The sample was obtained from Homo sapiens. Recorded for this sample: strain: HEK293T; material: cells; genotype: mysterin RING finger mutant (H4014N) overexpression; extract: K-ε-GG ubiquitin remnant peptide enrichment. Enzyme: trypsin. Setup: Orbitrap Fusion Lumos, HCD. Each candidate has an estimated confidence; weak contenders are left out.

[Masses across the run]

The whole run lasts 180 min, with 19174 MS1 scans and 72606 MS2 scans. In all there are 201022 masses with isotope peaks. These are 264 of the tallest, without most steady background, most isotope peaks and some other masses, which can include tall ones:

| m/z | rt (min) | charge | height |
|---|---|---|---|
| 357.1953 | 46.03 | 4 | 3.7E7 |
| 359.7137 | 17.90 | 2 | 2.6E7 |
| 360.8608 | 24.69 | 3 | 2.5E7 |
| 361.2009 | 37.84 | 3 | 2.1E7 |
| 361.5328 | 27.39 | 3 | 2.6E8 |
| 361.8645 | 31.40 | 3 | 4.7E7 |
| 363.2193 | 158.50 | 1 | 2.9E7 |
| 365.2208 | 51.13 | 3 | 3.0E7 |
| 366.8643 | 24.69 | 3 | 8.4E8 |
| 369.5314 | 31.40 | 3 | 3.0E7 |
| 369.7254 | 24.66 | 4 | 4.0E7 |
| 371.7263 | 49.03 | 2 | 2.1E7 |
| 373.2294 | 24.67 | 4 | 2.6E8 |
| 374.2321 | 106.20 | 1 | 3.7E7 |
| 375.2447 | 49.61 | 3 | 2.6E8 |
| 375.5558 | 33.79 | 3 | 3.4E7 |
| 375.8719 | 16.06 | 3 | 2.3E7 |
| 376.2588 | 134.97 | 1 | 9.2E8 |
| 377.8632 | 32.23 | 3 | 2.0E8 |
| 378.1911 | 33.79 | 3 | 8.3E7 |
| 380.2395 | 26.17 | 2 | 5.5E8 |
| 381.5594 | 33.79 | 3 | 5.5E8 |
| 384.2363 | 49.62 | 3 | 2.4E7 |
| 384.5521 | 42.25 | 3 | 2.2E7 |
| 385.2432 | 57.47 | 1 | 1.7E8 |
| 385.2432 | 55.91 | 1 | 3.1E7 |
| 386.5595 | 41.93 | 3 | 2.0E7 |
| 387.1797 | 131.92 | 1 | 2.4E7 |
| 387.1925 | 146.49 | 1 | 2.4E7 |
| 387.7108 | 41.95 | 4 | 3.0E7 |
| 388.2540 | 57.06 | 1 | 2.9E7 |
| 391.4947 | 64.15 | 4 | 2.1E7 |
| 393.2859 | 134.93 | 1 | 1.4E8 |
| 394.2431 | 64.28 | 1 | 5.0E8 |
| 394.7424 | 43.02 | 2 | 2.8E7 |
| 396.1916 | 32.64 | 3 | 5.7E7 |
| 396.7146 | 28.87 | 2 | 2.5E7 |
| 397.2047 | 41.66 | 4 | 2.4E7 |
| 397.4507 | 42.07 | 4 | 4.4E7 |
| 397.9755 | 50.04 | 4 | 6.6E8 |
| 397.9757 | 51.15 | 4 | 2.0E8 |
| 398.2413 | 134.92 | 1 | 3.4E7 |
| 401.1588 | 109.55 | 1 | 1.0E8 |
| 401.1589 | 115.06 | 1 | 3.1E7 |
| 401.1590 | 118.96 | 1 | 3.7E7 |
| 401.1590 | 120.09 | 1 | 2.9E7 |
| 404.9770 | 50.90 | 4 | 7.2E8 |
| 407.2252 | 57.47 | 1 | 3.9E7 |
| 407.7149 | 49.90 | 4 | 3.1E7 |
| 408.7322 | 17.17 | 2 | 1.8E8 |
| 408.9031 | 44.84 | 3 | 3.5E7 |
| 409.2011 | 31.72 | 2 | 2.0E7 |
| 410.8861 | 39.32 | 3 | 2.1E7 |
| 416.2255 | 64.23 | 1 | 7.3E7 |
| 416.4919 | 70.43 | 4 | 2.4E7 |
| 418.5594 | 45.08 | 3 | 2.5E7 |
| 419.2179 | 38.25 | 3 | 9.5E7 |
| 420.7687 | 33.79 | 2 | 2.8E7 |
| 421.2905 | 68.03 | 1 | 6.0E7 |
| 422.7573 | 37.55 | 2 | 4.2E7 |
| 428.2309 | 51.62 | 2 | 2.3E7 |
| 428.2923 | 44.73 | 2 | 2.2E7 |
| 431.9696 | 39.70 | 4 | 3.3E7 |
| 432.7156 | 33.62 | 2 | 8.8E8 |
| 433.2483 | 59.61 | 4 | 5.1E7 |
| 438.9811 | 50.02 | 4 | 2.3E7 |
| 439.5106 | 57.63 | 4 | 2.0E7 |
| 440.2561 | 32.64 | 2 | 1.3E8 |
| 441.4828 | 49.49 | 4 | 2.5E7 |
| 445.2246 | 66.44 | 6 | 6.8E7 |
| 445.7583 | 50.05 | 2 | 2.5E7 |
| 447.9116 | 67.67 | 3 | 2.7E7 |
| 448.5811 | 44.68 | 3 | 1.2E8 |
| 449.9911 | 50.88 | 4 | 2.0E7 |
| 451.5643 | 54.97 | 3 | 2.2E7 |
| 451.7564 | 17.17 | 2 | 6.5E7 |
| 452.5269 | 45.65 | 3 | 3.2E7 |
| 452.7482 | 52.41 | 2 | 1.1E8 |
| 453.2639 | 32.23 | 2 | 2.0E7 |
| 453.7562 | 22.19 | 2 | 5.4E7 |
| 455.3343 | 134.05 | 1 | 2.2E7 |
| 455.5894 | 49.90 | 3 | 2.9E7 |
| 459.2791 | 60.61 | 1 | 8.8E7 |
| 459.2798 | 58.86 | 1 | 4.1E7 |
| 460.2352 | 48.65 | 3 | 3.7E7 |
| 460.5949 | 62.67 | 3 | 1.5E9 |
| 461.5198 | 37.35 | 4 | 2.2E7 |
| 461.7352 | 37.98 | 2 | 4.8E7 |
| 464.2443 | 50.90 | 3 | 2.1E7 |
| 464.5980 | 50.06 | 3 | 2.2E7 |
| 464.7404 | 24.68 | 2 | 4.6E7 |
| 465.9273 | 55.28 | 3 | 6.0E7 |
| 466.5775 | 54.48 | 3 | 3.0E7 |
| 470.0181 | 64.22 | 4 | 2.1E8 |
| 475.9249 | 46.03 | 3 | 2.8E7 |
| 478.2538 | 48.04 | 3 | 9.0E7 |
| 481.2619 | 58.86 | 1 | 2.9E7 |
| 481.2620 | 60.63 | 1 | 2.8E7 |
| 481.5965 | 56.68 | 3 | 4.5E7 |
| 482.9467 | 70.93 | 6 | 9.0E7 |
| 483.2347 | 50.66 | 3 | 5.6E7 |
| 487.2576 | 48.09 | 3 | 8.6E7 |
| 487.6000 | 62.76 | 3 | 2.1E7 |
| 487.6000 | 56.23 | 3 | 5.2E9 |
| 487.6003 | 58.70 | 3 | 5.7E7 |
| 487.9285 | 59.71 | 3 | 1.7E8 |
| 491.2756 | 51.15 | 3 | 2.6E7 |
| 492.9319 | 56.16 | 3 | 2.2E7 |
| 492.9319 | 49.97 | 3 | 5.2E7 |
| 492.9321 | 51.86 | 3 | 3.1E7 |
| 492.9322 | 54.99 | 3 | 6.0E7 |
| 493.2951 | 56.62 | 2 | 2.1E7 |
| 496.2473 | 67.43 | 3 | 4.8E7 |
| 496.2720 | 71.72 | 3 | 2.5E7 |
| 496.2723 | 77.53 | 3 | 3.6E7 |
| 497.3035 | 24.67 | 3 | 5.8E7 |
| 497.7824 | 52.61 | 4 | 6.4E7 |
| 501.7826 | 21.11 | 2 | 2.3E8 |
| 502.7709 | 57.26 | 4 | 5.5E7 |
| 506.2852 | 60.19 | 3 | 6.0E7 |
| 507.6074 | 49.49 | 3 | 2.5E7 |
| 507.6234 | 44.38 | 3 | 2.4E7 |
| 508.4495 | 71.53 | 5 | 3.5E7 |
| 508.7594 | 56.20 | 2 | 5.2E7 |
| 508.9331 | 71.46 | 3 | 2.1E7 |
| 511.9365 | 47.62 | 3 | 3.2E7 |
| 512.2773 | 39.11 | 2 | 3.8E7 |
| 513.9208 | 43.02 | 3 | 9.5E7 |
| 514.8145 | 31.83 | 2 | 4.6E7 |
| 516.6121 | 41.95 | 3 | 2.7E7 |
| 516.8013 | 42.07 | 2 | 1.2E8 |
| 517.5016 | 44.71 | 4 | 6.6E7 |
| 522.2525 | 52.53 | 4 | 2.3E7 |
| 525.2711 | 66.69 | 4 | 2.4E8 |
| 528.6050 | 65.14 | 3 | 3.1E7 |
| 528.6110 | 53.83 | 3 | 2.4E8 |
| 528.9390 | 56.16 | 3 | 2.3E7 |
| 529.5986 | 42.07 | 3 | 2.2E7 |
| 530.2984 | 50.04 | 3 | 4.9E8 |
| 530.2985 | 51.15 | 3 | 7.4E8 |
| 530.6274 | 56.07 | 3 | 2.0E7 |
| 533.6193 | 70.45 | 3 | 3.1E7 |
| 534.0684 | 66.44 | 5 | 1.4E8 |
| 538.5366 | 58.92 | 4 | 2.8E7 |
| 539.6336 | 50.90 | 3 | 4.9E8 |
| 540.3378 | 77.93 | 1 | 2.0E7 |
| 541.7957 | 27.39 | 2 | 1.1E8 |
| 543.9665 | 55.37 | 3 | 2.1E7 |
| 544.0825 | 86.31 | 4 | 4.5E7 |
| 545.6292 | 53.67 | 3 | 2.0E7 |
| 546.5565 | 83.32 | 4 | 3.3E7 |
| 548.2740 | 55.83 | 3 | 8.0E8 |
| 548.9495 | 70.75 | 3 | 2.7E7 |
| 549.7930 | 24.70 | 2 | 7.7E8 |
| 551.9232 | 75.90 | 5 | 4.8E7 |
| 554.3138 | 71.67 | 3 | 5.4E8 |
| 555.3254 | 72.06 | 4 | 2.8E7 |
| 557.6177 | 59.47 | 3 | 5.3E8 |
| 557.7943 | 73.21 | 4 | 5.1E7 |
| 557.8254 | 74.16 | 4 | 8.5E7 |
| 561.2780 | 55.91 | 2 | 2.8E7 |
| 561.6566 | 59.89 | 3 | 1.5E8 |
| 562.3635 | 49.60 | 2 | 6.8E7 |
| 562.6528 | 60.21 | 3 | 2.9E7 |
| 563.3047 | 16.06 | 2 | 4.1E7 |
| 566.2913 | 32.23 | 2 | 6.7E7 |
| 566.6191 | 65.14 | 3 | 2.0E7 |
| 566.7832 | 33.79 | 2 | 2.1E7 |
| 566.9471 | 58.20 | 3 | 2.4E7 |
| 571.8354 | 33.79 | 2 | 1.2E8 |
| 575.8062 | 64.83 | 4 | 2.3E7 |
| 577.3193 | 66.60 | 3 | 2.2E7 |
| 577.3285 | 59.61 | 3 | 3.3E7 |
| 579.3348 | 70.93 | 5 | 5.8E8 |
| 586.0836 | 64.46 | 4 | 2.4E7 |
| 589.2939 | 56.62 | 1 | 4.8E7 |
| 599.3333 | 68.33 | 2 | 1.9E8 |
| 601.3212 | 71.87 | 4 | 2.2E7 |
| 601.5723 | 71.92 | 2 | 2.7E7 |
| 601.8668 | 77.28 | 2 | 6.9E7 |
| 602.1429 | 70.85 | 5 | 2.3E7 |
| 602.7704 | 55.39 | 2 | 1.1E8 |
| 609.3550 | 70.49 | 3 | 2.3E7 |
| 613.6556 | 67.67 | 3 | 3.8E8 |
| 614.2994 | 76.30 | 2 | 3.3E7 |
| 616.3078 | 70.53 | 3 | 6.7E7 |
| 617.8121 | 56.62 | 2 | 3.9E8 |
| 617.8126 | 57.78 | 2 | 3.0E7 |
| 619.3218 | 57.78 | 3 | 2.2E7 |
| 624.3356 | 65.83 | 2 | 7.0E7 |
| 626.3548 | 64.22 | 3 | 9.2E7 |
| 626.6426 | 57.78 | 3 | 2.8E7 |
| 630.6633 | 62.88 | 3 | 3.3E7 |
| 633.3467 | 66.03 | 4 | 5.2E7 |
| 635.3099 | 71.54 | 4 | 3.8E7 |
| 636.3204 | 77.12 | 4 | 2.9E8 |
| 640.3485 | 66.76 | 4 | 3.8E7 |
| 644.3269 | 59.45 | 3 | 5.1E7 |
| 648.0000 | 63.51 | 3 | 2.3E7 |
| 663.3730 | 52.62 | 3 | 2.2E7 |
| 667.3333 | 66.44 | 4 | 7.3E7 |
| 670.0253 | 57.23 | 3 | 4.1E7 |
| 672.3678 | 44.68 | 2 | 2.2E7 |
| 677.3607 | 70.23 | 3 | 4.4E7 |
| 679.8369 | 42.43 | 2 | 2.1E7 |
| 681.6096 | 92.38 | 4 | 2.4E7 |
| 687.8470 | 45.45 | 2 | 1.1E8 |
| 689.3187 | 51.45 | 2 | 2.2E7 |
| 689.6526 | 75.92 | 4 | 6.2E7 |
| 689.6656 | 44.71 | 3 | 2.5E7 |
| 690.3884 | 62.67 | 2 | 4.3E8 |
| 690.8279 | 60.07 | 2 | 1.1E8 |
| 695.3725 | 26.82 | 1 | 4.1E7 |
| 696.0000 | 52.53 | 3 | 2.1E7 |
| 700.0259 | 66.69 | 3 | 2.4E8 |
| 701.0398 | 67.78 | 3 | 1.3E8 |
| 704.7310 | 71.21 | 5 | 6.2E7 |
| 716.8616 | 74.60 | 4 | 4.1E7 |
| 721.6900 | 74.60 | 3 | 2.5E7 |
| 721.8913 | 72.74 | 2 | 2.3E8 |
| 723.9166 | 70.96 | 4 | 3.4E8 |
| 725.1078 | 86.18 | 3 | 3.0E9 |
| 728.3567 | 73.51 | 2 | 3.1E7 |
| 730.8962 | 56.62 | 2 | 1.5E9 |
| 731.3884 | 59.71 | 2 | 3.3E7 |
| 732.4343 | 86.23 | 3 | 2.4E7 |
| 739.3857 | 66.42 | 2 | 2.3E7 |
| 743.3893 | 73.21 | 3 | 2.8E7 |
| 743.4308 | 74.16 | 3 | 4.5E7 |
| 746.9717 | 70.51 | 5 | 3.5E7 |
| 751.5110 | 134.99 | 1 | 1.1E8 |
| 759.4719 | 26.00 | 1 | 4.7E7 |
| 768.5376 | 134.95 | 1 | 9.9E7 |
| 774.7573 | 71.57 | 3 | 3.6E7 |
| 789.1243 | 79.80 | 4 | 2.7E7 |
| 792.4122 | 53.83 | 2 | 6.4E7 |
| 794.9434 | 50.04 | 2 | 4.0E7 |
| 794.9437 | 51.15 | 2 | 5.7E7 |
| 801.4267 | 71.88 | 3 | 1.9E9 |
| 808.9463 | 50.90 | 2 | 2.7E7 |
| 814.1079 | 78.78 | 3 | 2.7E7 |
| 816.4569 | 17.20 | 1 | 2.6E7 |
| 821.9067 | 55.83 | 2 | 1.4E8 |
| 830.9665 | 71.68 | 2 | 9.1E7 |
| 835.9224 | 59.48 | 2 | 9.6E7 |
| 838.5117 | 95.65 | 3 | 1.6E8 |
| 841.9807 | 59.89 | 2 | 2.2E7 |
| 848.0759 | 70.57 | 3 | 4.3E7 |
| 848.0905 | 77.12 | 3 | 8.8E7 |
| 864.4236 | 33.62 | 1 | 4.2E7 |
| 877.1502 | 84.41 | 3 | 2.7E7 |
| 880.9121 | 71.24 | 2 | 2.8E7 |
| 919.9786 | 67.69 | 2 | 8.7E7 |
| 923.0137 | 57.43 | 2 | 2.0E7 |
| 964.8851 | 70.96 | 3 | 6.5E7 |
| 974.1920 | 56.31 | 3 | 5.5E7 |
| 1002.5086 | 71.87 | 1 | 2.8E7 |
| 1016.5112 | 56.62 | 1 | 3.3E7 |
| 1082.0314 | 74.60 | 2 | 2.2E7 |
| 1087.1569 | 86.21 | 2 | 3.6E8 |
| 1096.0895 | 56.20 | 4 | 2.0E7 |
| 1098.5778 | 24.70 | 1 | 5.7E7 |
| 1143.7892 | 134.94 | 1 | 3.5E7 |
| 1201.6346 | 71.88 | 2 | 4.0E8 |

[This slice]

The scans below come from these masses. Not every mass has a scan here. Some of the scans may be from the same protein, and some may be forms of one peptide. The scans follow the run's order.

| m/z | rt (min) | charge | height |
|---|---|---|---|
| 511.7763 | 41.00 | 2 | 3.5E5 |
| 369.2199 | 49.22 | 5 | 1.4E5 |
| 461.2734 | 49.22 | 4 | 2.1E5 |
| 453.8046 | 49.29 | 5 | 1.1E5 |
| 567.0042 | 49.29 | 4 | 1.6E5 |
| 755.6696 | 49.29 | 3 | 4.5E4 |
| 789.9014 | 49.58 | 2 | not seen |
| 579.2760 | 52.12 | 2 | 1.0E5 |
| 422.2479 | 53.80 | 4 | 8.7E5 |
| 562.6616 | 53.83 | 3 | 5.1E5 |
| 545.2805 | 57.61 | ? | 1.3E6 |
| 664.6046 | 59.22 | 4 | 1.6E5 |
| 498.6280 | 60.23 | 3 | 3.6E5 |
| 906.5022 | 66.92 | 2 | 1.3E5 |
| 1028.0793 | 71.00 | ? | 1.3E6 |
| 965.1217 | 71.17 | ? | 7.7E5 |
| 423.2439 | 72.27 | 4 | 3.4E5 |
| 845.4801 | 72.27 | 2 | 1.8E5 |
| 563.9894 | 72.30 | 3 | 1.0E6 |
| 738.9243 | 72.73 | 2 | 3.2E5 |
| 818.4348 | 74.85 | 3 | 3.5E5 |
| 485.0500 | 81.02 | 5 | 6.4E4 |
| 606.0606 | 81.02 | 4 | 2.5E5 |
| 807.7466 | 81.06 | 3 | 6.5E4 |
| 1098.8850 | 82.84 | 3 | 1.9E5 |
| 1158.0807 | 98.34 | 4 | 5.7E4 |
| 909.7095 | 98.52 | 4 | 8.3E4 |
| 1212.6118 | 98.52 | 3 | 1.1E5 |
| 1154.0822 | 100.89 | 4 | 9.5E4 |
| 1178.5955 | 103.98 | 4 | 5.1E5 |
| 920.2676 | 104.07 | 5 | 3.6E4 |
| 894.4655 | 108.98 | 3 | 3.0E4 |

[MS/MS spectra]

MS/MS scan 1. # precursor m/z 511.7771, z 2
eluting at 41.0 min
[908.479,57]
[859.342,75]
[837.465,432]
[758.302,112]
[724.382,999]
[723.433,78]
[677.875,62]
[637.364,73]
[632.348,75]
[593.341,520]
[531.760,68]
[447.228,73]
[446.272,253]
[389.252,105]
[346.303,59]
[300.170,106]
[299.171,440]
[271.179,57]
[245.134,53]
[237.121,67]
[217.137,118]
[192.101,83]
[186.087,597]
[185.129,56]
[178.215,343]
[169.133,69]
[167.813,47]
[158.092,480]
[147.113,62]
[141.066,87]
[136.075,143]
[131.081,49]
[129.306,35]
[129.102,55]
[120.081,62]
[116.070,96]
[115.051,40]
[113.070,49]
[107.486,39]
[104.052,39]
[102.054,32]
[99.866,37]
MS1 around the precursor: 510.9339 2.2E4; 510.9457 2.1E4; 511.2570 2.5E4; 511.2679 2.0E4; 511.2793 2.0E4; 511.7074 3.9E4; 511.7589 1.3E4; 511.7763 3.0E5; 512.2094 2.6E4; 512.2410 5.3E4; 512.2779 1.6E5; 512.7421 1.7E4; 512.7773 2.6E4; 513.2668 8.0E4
Likeliest peptide: NAIMFGK[GG]K - 0.99
Peak labels: 104.052 (M immonium); 120.081 (F immonium); 129.102 (y1-H2O); 147.113 (y1); 158.092 (a2); 185.129 (int. AI); 186.087 (b2); 217.137 (int. IM-CO); 245.134 (int. IM); 271.179 (a3); 299.171 (b3); 389.252 (y2); 446.272 (y3); 593.341 (y4); 724.382 (y5); 837.465 (y6)

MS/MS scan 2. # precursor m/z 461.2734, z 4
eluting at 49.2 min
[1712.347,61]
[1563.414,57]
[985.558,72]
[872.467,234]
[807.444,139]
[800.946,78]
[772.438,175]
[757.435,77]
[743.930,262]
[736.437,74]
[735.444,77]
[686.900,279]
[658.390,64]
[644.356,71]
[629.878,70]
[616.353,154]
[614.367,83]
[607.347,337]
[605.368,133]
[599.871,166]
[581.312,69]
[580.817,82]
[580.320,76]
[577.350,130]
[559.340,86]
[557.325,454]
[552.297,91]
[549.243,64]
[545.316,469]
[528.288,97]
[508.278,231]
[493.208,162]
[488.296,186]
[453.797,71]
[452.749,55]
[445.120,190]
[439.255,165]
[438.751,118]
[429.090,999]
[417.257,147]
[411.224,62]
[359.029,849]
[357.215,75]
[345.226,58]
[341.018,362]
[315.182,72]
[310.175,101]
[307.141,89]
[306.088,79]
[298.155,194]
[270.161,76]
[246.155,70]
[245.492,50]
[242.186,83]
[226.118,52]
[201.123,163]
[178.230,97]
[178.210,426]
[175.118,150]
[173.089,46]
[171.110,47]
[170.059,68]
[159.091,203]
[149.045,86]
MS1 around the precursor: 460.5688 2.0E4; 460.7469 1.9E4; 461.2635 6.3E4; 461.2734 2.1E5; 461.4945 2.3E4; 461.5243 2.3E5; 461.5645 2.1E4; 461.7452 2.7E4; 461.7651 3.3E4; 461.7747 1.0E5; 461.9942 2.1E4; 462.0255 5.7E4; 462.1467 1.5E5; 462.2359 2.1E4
Likeliest peptide: LKDLYIRPNIAQK[GG]R - 0.99
Peak labels: 175.118 (y1); 242.186 (b2); 357.215 (b3); 417.257 (y2); 528.288 (y3-NH3); 545.316 (y3); 557.325 (b9(2+)); 605.368 (y9(2+)); 616.353 (y4); 686.900 (y10(2+)); 800.946 (y12(2+))

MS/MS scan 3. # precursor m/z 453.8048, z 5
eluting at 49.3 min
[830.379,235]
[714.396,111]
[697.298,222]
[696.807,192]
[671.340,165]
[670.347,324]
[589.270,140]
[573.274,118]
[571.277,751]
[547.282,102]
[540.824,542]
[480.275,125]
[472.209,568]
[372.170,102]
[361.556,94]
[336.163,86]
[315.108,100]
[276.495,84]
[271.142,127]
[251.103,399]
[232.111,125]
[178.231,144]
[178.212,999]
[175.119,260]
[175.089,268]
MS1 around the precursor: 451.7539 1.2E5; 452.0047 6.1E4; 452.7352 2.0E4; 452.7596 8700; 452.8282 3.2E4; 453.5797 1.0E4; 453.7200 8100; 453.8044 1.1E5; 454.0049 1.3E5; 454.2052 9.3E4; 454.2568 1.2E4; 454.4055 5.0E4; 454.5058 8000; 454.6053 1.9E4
Likeliest peptide: AMGK[GG]AYHPGC[Carbamidomethyl]FTC[Carbamidomethyl]VVC[Carbamidomethyl]HR - 0.90
Peak labels: 175.089 (a2); 175.119 (y1); 232.111 (a3); 372.170 (int. AYH); 472.209 (y3); 571.277 (y4); 670.347 (y5); 696.807 (y11(2+)); 830.379 (y6)

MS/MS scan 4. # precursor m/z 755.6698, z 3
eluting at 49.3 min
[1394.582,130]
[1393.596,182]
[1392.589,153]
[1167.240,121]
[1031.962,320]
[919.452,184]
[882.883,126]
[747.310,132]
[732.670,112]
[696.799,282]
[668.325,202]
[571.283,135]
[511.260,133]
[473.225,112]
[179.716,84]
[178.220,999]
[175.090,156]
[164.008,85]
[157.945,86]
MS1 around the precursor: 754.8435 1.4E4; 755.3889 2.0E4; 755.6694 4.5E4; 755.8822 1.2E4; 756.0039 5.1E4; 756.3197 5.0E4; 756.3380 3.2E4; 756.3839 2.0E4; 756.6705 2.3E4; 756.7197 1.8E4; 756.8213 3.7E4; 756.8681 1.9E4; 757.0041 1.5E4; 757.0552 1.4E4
Likeliest peptide: AMGK[GG]AYHPGC[Carbamidomethyl]FTC[Carbamidomethyl]VVC[Carbamidomethyl]HR - 0.60 or anything else - 0.40
Peak labels: 175.090 (a2); 571.283 (y4); 696.799 (y11(2+)); 1031.962 (y16(2+)); 1392.589 (y11); 1393.596 (y11 13C)

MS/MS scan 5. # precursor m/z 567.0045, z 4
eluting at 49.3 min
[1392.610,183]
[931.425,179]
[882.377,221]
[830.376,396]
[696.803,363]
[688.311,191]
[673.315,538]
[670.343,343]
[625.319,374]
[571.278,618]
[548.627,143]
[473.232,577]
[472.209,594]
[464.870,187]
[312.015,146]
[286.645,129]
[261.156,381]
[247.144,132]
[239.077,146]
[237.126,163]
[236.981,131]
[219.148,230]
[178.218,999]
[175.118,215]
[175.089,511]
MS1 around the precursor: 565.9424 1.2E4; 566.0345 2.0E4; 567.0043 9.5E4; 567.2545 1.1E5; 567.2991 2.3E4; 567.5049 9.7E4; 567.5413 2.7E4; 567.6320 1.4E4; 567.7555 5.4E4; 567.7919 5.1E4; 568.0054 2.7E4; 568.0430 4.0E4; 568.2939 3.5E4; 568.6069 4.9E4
The same neutral mass as scan 3, at another charge and at about the same time. Recurring here: that scan's y1, y3, y4, y5, y6 and y11(2+).
Likeliest peptide: AMGK[GG]AYHPGC[Carbamidomethyl]FTC[Carbamidomethyl]VVC[Carbamidomethyl]HR - 0.99
Peak labels: 175.089 (a2); 175.118 (y1); 464.870 (y11(3+)); 472.209 (y3); 571.278 (y4); 670.343 (y5); 688.311 (y16(3+)); 696.803 (y11(2+)); 830.376 (y6); 882.377 (y14(2+)); 931.425 (y7); 1392.610 (y11)

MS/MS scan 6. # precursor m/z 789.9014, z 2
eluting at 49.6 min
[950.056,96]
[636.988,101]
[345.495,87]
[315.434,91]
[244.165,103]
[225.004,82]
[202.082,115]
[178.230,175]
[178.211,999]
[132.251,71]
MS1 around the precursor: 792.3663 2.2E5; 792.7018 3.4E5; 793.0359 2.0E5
Likeliest peptide: SNVSYK[GG]NPSLMPK - 0.60 or anything else - 0.40
Peak labels: 202.082 (b2); 244.165 (y2)

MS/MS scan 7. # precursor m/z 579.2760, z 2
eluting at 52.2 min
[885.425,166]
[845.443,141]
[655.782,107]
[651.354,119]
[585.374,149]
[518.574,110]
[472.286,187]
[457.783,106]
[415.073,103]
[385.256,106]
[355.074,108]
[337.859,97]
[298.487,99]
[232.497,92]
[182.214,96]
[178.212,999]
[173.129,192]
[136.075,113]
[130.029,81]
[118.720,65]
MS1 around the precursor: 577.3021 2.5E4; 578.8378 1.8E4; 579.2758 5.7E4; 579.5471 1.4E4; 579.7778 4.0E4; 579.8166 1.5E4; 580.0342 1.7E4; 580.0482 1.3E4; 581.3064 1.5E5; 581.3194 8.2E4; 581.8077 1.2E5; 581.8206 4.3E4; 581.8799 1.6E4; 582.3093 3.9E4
Likeliest peptide: [Acetyl]-MVSM[Oxidation]SFK[GG]R - 0.90
Peak labels: 651.354 (y4); 885.425 (y6)

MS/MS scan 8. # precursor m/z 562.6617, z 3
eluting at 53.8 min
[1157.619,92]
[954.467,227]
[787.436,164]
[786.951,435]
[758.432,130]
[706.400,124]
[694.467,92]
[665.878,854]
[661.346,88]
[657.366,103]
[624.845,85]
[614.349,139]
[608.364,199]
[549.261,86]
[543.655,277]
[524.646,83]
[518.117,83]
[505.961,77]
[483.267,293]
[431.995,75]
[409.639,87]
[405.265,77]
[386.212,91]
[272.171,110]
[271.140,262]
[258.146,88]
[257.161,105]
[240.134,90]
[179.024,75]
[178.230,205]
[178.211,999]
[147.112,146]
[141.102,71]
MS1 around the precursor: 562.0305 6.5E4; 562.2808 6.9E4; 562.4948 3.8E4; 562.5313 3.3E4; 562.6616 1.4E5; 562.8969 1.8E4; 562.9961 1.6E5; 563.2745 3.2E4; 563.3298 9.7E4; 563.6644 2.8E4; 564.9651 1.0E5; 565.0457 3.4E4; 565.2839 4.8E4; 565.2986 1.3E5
Likeliest peptide: LK[GG]DLYIRPNIAQK - 0.99
Peak labels: 147.112 (y1); 257.161 (y2-H2O); 258.146 (y2-NH3); 608.364 (y10(2+)); 614.349 (b9(2+)); 657.366 (y11-NH3(2+)); 665.878 (y11(2+)); 706.400 (b11(2+)); 786.951 (y12(2+))

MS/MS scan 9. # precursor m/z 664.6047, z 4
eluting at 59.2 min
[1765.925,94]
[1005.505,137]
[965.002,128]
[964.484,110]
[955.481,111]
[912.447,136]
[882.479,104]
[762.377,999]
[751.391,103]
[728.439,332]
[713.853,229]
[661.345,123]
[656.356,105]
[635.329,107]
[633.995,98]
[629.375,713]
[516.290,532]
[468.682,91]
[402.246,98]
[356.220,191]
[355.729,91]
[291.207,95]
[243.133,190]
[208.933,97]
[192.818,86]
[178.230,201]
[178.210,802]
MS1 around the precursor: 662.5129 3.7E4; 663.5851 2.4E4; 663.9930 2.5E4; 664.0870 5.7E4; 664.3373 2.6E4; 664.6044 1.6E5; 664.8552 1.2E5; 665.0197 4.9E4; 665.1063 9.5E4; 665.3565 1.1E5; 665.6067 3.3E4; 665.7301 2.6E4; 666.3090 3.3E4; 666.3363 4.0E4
Likeliest peptide: EAEEK[GG]EKEGIVKQDSLVINLNR - 0.20 or EAEEKEK[GG]EGIVKQDSLVINLNR - 0.20 or EAEEKEKEGIVK[GG]QDSLVINLNR - 0.20 or anything else - 0.40
Same sequence; the site is what is uncertain.
Peak labels, taking the likeliest candidate: 402.246 (y3); 516.290 (y4); 629.375 (y5); 728.439 (y6); 955.481 (b16-H2O(2+)); 964.484 (b16(2+)); 1005.505 (b17-NH3(2+))

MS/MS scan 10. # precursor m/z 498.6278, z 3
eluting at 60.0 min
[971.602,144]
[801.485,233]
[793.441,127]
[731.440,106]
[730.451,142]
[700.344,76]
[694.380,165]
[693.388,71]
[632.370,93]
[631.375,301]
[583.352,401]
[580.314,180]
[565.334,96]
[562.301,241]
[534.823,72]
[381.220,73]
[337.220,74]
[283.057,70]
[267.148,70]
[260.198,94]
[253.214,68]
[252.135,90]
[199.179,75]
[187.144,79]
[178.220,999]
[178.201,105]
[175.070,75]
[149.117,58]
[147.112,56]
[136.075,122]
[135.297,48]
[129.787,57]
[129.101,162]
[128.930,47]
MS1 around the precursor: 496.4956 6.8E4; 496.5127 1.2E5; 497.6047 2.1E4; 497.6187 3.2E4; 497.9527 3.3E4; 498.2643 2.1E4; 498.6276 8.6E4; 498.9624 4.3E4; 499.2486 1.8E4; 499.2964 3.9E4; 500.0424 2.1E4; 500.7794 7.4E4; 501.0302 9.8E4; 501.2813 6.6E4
Likeliest peptide: QSLPPGLAVK[GG]ELK - 0.99
Peak labels: 129.101 (y1-H2O); 147.112 (y1); 252.135 (int. PPG); 260.198 (y2); 534.823 (y9(2+)); 562.301 (b6-H2O); 580.314 (b6); 583.352 (y10(2+)); 631.375 (y4); 693.388 (b7); 730.451 (y5); 801.485 (y6); 971.602 (y8)

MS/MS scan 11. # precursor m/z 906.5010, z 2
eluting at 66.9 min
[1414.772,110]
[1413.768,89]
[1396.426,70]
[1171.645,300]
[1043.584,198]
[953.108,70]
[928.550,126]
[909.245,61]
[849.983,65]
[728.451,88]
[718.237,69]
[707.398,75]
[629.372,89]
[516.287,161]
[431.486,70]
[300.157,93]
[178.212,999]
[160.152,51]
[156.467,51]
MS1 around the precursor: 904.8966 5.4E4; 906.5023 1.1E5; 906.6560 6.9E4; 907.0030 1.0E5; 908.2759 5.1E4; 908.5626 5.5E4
Likeliest peptide: EGIVK[GG]QDSLVINLNR - 0.99
Peak labels: 300.157 (b3); 516.287 (y4); 629.372 (y5); 707.398 (y11(2+)); 728.451 (y6); 928.550 (y8); 1043.584 (y9); 1171.645 (y10); 1413.768 (y11); 1414.772 (y11 13C)

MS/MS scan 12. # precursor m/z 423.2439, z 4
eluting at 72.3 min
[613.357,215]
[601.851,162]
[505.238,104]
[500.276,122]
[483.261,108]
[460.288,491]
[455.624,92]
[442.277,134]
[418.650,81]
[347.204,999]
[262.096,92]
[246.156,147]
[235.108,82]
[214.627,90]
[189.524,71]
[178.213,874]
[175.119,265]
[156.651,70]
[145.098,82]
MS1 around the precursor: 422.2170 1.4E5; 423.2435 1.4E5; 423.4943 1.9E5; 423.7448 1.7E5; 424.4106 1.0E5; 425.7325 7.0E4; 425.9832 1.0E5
Likeliest peptide: KIEEIK[GG]DFLLTAR - 0.95
Peak labels: 175.119 (y1); 246.156 (y2); 347.204 (y3); 442.277 (y4-H2O); 460.288 (y4); 500.276 (b4); 505.238 (int. K[GG]DF); 613.357 (b5)

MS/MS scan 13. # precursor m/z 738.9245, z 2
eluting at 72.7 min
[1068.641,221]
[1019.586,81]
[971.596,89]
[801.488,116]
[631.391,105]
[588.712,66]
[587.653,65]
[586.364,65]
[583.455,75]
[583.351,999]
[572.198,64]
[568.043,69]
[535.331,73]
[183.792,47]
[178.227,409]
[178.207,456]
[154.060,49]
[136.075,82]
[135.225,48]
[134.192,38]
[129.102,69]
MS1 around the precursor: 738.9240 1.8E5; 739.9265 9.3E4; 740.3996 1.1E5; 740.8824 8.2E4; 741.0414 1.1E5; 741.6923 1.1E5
Relative to scan 10, the neutral mass is about 17.03 Da lighter. The peaks in common include that scan's y6, y8 and y10(2+).
Likeliest peptide: [Gln->pyro-Glu]-QSLPPGLAVK[GG]ELK - 0.85 or [Gln->pyro-Glu]-QSLPPGLAVKELK[GG] - 0.05
Same sequence; the site is what is uncertain.
Peak labels, taking the likeliest candidate: 129.102 (y1-H2O); 583.351 (y10(2+)); 631.391 (y11-NH3(2+)); 801.488 (y6); 971.596 (y8); 1068.641 (y9)

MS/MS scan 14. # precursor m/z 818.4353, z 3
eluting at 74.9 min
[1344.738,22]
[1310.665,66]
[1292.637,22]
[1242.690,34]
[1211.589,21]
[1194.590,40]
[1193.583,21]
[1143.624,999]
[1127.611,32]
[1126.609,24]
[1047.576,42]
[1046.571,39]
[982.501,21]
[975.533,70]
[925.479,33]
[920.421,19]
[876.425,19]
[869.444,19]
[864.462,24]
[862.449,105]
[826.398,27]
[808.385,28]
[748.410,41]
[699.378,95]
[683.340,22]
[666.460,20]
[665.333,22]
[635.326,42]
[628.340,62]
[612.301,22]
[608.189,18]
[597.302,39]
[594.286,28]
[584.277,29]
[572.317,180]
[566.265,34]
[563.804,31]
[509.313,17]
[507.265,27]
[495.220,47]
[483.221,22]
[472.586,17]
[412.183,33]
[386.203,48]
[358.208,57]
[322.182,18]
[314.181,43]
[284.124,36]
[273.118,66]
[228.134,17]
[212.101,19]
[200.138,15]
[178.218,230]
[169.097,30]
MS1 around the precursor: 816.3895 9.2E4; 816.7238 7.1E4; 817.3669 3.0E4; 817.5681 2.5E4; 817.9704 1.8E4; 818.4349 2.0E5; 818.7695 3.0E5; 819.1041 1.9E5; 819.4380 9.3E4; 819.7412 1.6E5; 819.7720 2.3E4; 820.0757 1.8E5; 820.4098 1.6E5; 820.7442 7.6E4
Likeliest peptide: ASNIK[GG]APGEQTVPALNLQNAFR - 0.99
Peak labels: 169.097 (int. AP); 200.138 (int. NI-CO); 228.134 (int. NI); 273.118 (b3); 284.124 (int. PGE); 314.181 (int. K[GG]A); 322.182 (y2); 358.208 (a4); 386.203 (b4); 412.183 (int. PGEQ); 507.265 (y4); 563.804 (y10-NH3(2+)); 572.317 (y10(2+)); 597.302 (b11-H2O(2+)); 612.301 (int. PGEQTV); 628.340 (b5); 635.326 (y5); 699.378 (b6); 748.410 (y6); 862.449 (y7); 869.444 (y16-NH3(2+)); 975.533 (y8); 982.501 (b9); 1046.571 (y9); 1047.576 (y9 13C); 1126.609 (y10-NH3); 1127.611 (y10-NH3 13C); 1143.624 (y10); 1193.583 (b11-H2O); 1211.589 (b11); 1242.690 (y11); 1310.665 (b12)

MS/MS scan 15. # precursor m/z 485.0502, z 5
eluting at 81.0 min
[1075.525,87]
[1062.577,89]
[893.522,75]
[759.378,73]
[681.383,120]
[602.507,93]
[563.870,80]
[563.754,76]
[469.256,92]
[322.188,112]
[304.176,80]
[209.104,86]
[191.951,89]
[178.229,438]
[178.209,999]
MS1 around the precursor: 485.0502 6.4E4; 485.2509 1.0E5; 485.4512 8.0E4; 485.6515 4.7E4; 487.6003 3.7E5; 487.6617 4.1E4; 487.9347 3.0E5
Likeliest peptide: HALFQPC[Carbamidomethyl]DGEM[Oxidation]IIVLHFHLK - 0.90
Peak labels: 209.104 (b2); 304.176 (b3-H2O); 322.188 (b3); 469.256 (b4); 681.383 (y5)

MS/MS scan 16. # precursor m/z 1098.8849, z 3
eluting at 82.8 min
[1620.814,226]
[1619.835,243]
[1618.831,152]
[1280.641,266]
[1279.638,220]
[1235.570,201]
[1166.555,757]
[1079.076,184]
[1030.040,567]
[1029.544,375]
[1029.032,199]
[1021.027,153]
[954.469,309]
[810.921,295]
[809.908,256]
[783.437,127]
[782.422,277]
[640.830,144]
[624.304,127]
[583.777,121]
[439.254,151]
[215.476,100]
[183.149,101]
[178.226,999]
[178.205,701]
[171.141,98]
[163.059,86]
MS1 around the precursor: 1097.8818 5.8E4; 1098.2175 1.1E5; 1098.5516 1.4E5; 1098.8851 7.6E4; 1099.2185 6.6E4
Likeliest peptide: not identified

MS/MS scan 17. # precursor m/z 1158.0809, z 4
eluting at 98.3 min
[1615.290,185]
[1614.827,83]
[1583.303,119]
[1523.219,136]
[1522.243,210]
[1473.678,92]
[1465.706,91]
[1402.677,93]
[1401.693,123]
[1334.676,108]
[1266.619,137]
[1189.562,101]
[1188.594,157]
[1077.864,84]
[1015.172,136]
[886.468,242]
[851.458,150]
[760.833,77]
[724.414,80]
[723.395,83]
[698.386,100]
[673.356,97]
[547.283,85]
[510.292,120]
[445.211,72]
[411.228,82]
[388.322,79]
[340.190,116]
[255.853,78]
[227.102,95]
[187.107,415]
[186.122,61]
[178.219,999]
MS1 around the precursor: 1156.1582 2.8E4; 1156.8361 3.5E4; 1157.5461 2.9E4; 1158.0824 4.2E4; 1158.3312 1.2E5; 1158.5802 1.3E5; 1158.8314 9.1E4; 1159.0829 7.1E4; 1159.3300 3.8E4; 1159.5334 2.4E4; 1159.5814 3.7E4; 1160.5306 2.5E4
Likeliest peptide: NVPEIAVYPAFEAPPQYVLPTYEM[Oxidation]AVK[GG]M[Oxidation]PEKEPPPPYLPA - 0.35 or NVPEIAVYPAFEAPPQYVLPTYEM[Oxidation]AVKM[Oxidation]PEK[GG]EPPPPYLPA - 0.25 or anything else - 0.40
Same sequence; the site is what is uncertain.
Peak labels, taking the likeliest candidate: 186.122 (a2); 187.107 (y2); 698.386 (int. PPQYVL); 723.395 (b7); 851.458 (y8); 886.468 (b8); 1334.676 (y12); 1401.693 (b13); 1614.827 (y27(2+))

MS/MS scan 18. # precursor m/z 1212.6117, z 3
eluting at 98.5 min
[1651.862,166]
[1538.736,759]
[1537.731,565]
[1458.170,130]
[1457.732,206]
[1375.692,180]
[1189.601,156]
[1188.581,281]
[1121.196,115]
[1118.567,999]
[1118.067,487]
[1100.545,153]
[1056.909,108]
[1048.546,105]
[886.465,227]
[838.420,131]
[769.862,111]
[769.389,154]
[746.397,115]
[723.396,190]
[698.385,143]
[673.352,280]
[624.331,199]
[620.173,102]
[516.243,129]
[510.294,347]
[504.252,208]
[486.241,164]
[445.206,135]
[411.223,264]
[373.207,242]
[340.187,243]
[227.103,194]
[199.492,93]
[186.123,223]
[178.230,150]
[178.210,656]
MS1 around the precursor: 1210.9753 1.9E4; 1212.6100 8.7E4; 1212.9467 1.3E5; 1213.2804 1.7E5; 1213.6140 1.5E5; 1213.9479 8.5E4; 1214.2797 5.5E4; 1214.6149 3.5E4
Likeliest peptide: NVPEIAVYPAFEAPPQYVLPTYEMAVK[GG]MPEK - 0.90
Peak labels: 186.123 (a2); 340.187 (int. PEI); 373.207 (y3); 411.223 (int. PEIA); 445.206 (int. PAFE); 486.241 (y4-H2O); 504.252 (y4); 510.294 (int. PEIAV); 516.243 (int. PAFEA); 624.331 (b6); 673.352 (int. PEIAVY); 698.385 (int. PPQYVL); 723.396 (b7); 746.397 (y5); 886.465 (b8); 1118.067 (y18(2+)); 1118.567 (y18(2+) 13C); 1375.692 (y23(2+)); 1537.731 (y12); 1538.736 (y12 13C)

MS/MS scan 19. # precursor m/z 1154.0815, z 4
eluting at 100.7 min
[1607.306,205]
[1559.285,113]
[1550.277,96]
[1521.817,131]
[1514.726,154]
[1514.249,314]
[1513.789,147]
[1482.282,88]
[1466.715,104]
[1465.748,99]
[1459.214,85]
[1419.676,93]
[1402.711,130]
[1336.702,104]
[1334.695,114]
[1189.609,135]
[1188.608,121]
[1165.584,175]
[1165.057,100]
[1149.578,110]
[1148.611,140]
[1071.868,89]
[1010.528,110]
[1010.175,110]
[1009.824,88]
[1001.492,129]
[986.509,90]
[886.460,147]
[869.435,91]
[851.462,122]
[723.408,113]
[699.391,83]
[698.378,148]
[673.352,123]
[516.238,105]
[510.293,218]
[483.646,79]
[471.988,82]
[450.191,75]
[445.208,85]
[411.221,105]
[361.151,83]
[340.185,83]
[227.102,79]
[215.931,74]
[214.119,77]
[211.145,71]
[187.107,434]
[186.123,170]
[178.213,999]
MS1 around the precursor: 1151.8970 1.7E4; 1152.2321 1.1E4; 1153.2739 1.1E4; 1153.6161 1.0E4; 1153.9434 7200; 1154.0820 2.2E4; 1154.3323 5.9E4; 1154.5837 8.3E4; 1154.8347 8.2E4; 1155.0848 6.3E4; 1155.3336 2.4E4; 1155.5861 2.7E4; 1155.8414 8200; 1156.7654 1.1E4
Likeliest peptide: NVPEIAVYPAFEAPPQYVLPTYEM[Oxidation]AVK[GG]MPEKEPPPPYLPA - 0.40 or NVPEIAVYPAFEAPPQYVLPTYEMAVK[GG]M[Oxidation]PEKEPPPPYLPA - 0.10 or anything else - 0.50
Same sequence; the site is what is uncertain.
Peak labels, taking the likeliest candidate: 186.123 (a2); 187.107 (y2); 214.119 (b2); 340.185 (int. PEI); 411.221 (int. PEIA); 445.208 (int. PAFE); 510.293 (int. PEIAV); 673.352 (int. PEIAVY); 723.408 (b7); 851.462 (y8); 869.435 (b8-NH3); 886.460 (b8); 1149.578 (p-H2O(4+)); 1334.695 (y12); 1465.748 (y13)

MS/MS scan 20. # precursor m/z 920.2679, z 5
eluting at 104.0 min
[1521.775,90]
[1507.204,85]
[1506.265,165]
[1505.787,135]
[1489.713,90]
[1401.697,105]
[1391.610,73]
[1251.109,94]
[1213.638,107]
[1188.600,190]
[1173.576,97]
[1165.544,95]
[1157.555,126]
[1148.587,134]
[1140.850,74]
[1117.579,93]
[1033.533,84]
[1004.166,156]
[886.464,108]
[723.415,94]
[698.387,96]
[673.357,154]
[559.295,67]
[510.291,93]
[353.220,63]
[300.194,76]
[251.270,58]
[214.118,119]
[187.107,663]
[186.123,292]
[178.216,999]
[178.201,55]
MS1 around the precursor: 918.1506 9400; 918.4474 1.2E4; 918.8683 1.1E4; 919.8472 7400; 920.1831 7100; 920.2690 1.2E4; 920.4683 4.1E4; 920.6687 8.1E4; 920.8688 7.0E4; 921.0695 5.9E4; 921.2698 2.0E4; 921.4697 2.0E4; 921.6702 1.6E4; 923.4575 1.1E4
Likeliest peptide: NVPEIAVYPAFEAPPQYVLPTYEMAVKMPEK[GG]EPPPPYLPA - 0.50 or NVPEIAVYPAFEAPPQYVLPTYEMAVK[GG]MPEKEPPPPYLPA - 0.10 or anything else - 0.40
Same sequence; the site is what is uncertain.
Peak labels, taking the likeliest candidate: 186.123 (a2); 187.107 (y2); 214.118 (b2); 300.194 (y3); 510.291 (int. PEIAV); 673.357 (int. PEIAVY); 698.387 (int. PPQYVL); 723.415 (b7); 886.464 (b8); 1401.697 (b13)

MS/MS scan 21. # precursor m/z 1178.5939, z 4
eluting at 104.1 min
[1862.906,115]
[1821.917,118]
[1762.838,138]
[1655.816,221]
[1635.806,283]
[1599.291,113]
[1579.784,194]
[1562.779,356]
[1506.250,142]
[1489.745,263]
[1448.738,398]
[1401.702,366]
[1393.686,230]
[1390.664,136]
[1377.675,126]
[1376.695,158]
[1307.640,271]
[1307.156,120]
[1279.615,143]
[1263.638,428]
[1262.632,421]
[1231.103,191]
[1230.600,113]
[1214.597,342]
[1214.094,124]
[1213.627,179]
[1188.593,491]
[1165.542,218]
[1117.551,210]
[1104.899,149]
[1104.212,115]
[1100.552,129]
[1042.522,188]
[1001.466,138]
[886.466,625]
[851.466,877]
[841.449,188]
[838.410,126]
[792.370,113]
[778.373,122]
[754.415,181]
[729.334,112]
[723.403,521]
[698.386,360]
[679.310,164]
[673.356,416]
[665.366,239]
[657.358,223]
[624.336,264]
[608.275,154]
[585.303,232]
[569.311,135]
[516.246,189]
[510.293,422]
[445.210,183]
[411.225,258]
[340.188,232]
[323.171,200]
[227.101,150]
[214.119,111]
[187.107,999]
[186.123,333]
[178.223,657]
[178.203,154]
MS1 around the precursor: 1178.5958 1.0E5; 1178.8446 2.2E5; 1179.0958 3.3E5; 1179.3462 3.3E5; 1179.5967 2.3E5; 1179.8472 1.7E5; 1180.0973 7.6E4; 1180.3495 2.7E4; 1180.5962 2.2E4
Likeliest peptide: NVPEIAVYPAFEAPPQYVLPTYEMAVK[GG]MPEK[GG]EPPPPYLPA - 0.35 or anything else - 0.65
Peak labels: 186.123 (a2); 187.107 (y2); 214.119 (b2); 323.171 (int. PPQ); 340.188 (int. PEI); 411.225 (int. PEIA); 445.210 (int. PAFE); 510.293 (int. PEIAV); 516.246 (int. PAFEA); 585.303 (int. PPQYV); 624.336 (b6); 657.358 (y6); 665.366 (int. PPPPYL); 673.356 (int. PEIAVY); 698.386 (int. PPQYVL); 723.403 (b7); 754.415 (y7); 851.466 (y8); 886.466 (b8); 1104.212 (y27(3+)); 1117.551 (y18-H2O(2+)); 1307.156 (y21(2+)); 1401.702 (b13); 1448.738 (y12); 1562.779 (y13-NH3); 1579.784 (y13); 1655.816 (y27(2+)); 1821.917 (y14)

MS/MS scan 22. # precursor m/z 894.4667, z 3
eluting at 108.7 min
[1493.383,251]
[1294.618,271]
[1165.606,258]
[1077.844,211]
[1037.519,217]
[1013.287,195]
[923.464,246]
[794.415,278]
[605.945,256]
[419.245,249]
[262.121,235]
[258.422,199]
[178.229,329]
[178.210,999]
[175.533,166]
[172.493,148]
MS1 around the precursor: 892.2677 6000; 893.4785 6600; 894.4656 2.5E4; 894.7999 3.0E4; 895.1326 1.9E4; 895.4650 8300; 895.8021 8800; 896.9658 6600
Likeliest peptide: NFIEKVEALTK[GG]EELEFEVPFR - 0.50 or NFIEK[GG]VEALTKEELEFEVPFR - 0.40
Same sequence; the site is what is uncertain.
Peak labels, taking the likeliest candidate: 262.121 (b2); 419.245 (y3); 794.415 (y6); 923.464 (y7); 1165.606 (y9); 1294.618 (y10)

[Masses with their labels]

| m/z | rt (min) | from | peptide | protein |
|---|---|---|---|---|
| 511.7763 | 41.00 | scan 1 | NAIMFGK[GG]K | SUPT16H |
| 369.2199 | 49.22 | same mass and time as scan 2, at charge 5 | LKDLYIRPNIAQK[GG]R | SUPT16H |
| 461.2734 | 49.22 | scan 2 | LKDLYIRPNIAQK[GG]R | SUPT16H |
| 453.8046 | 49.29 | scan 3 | AMGK[GG]AYHPGC[Carbamidomethyl]FTC[Carbamidomethyl]VVC[Carbamidomethyl]HR | TRIP6 |
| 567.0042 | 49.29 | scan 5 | AMGK[GG]AYHPGC[Carbamidomethyl]FTC[Carbamidomethyl]VVC[Carbamidomethyl]HR | TRIP6 |
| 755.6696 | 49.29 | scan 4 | AMGK[GG]AYHPGC[Carbamidomethyl]FTC[Carbamidomethyl]VVC[Carbamidomethyl]HR (uncertain) | TRIP6, if the peptide is right |
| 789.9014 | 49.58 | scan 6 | SNVSYK[GG]NPSLMPK (uncertain) | SUPT16H, if the peptide is right |
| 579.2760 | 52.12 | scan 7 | [Acetyl]-MVSM[Oxidation]SFK[GG]R | LAPTM4A |
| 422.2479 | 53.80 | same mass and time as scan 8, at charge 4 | LK[GG]DLYIRPNIAQK | SUPT16H |
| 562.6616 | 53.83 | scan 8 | LK[GG]DLYIRPNIAQK | SUPT16H |
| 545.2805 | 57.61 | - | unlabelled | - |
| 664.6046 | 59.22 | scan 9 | EAEEK[GG]EKEGIVKQDSLVINLNR (only a guess) | SUPT16H, if the peptide is right |
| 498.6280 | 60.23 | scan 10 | QSLPPGLAVK[GG]ELK | RPL38 |
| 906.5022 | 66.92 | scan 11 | EGIVK[GG]QDSLVINLNR | SUPT16H |
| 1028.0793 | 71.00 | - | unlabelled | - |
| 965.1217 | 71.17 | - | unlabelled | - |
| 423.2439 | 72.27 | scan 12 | KIEEIK[GG]DFLLTAR | RPL38 |
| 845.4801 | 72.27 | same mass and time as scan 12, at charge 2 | KIEEIK[GG]DFLLTAR | RPL38 |
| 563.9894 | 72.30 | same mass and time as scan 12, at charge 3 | KIEEIK[GG]DFLLTAR | RPL38 |
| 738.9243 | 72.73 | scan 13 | [Gln->pyro-Glu]-QSLPPGLAVK[GG]ELK (site uncertain) | RPL38 |
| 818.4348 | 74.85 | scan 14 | ASNIK[GG]APGEQTVPALNLQNAFR | SUPT16H |
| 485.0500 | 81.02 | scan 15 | HALFQPC[Carbamidomethyl]DGEM[Oxidation]IIVLHFHLK | SUPT16H |
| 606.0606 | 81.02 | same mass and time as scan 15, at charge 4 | HALFQPC[Carbamidomethyl]DGEM[Oxidation]IIVLHFHLK | SUPT16H |
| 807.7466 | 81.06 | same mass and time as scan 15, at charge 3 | HALFQPC[Carbamidomethyl]DGEM[Oxidation]IIVLHFHLK | SUPT16H |
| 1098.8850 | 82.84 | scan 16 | unlabelled | - |
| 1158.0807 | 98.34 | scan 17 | NVPEIAVYPAFEAPPQYVLPTYEM[Oxidation]AVK[GG]M[Oxidation]PEKEPPPPYLPA (only a guess) | LAPTM4A, if the peptide is right |
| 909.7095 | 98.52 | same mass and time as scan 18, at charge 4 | NVPEIAVYPAFEAPPQYVLPTYEMAVK[GG]MPEK | LAPTM4A |
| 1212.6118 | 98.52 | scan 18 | NVPEIAVYPAFEAPPQYVLPTYEMAVK[GG]MPEK | LAPTM4A |
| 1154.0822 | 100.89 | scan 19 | NVPEIAVYPAFEAPPQYVLPTYEM[Oxidation]AVK[GG]MPEKEPPPPYLPA (only a guess) | LAPTM4A, if the peptide is right |
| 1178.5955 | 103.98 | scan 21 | NVPEIAVYPAFEAPPQYVLPTYEMAVK[GG]MPEK[GG]EPPPPYLPA (only a guess) | LAPTM4A, if the peptide is right |
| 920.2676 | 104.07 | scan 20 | NVPEIAVYPAFEAPPQYVLPTYEMAVKMPEK[GG]EPPPPYLPA (uncertain) | LAPTM4A, if the peptide is right |
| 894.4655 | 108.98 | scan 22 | NFIEKVEALTK[GG]EELEFEVPFR (site uncertain) | SUPT16H |

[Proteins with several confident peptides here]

- Scans 1, 2, 8, 11, 14, 15 and 22: 7 peptides of FACT complex subunit SPT16 (SUPT16H, Q9Y5B9). These scans cover residues 602-623, 643-657, 662-675, 706-733 and 782-802 of its 1047 residues. Scans 6 and 9 may belong here too.
- Scans 7 and 18: 2 peptides of Lysosomal-associated transmembrane protein 4A (LAPTM4A, Q15012). These scans cover residues 1-8 and 194-224 of its 233 residues. Scans 17, 19, 20 and 21 may belong here too.
- Scans 10, 12 and 13: 2 peptides of Large ribosomal subunit protein eL38 (RPL38, P63173). These scans cover residues 4-16 and 58-70 of its 70 residues.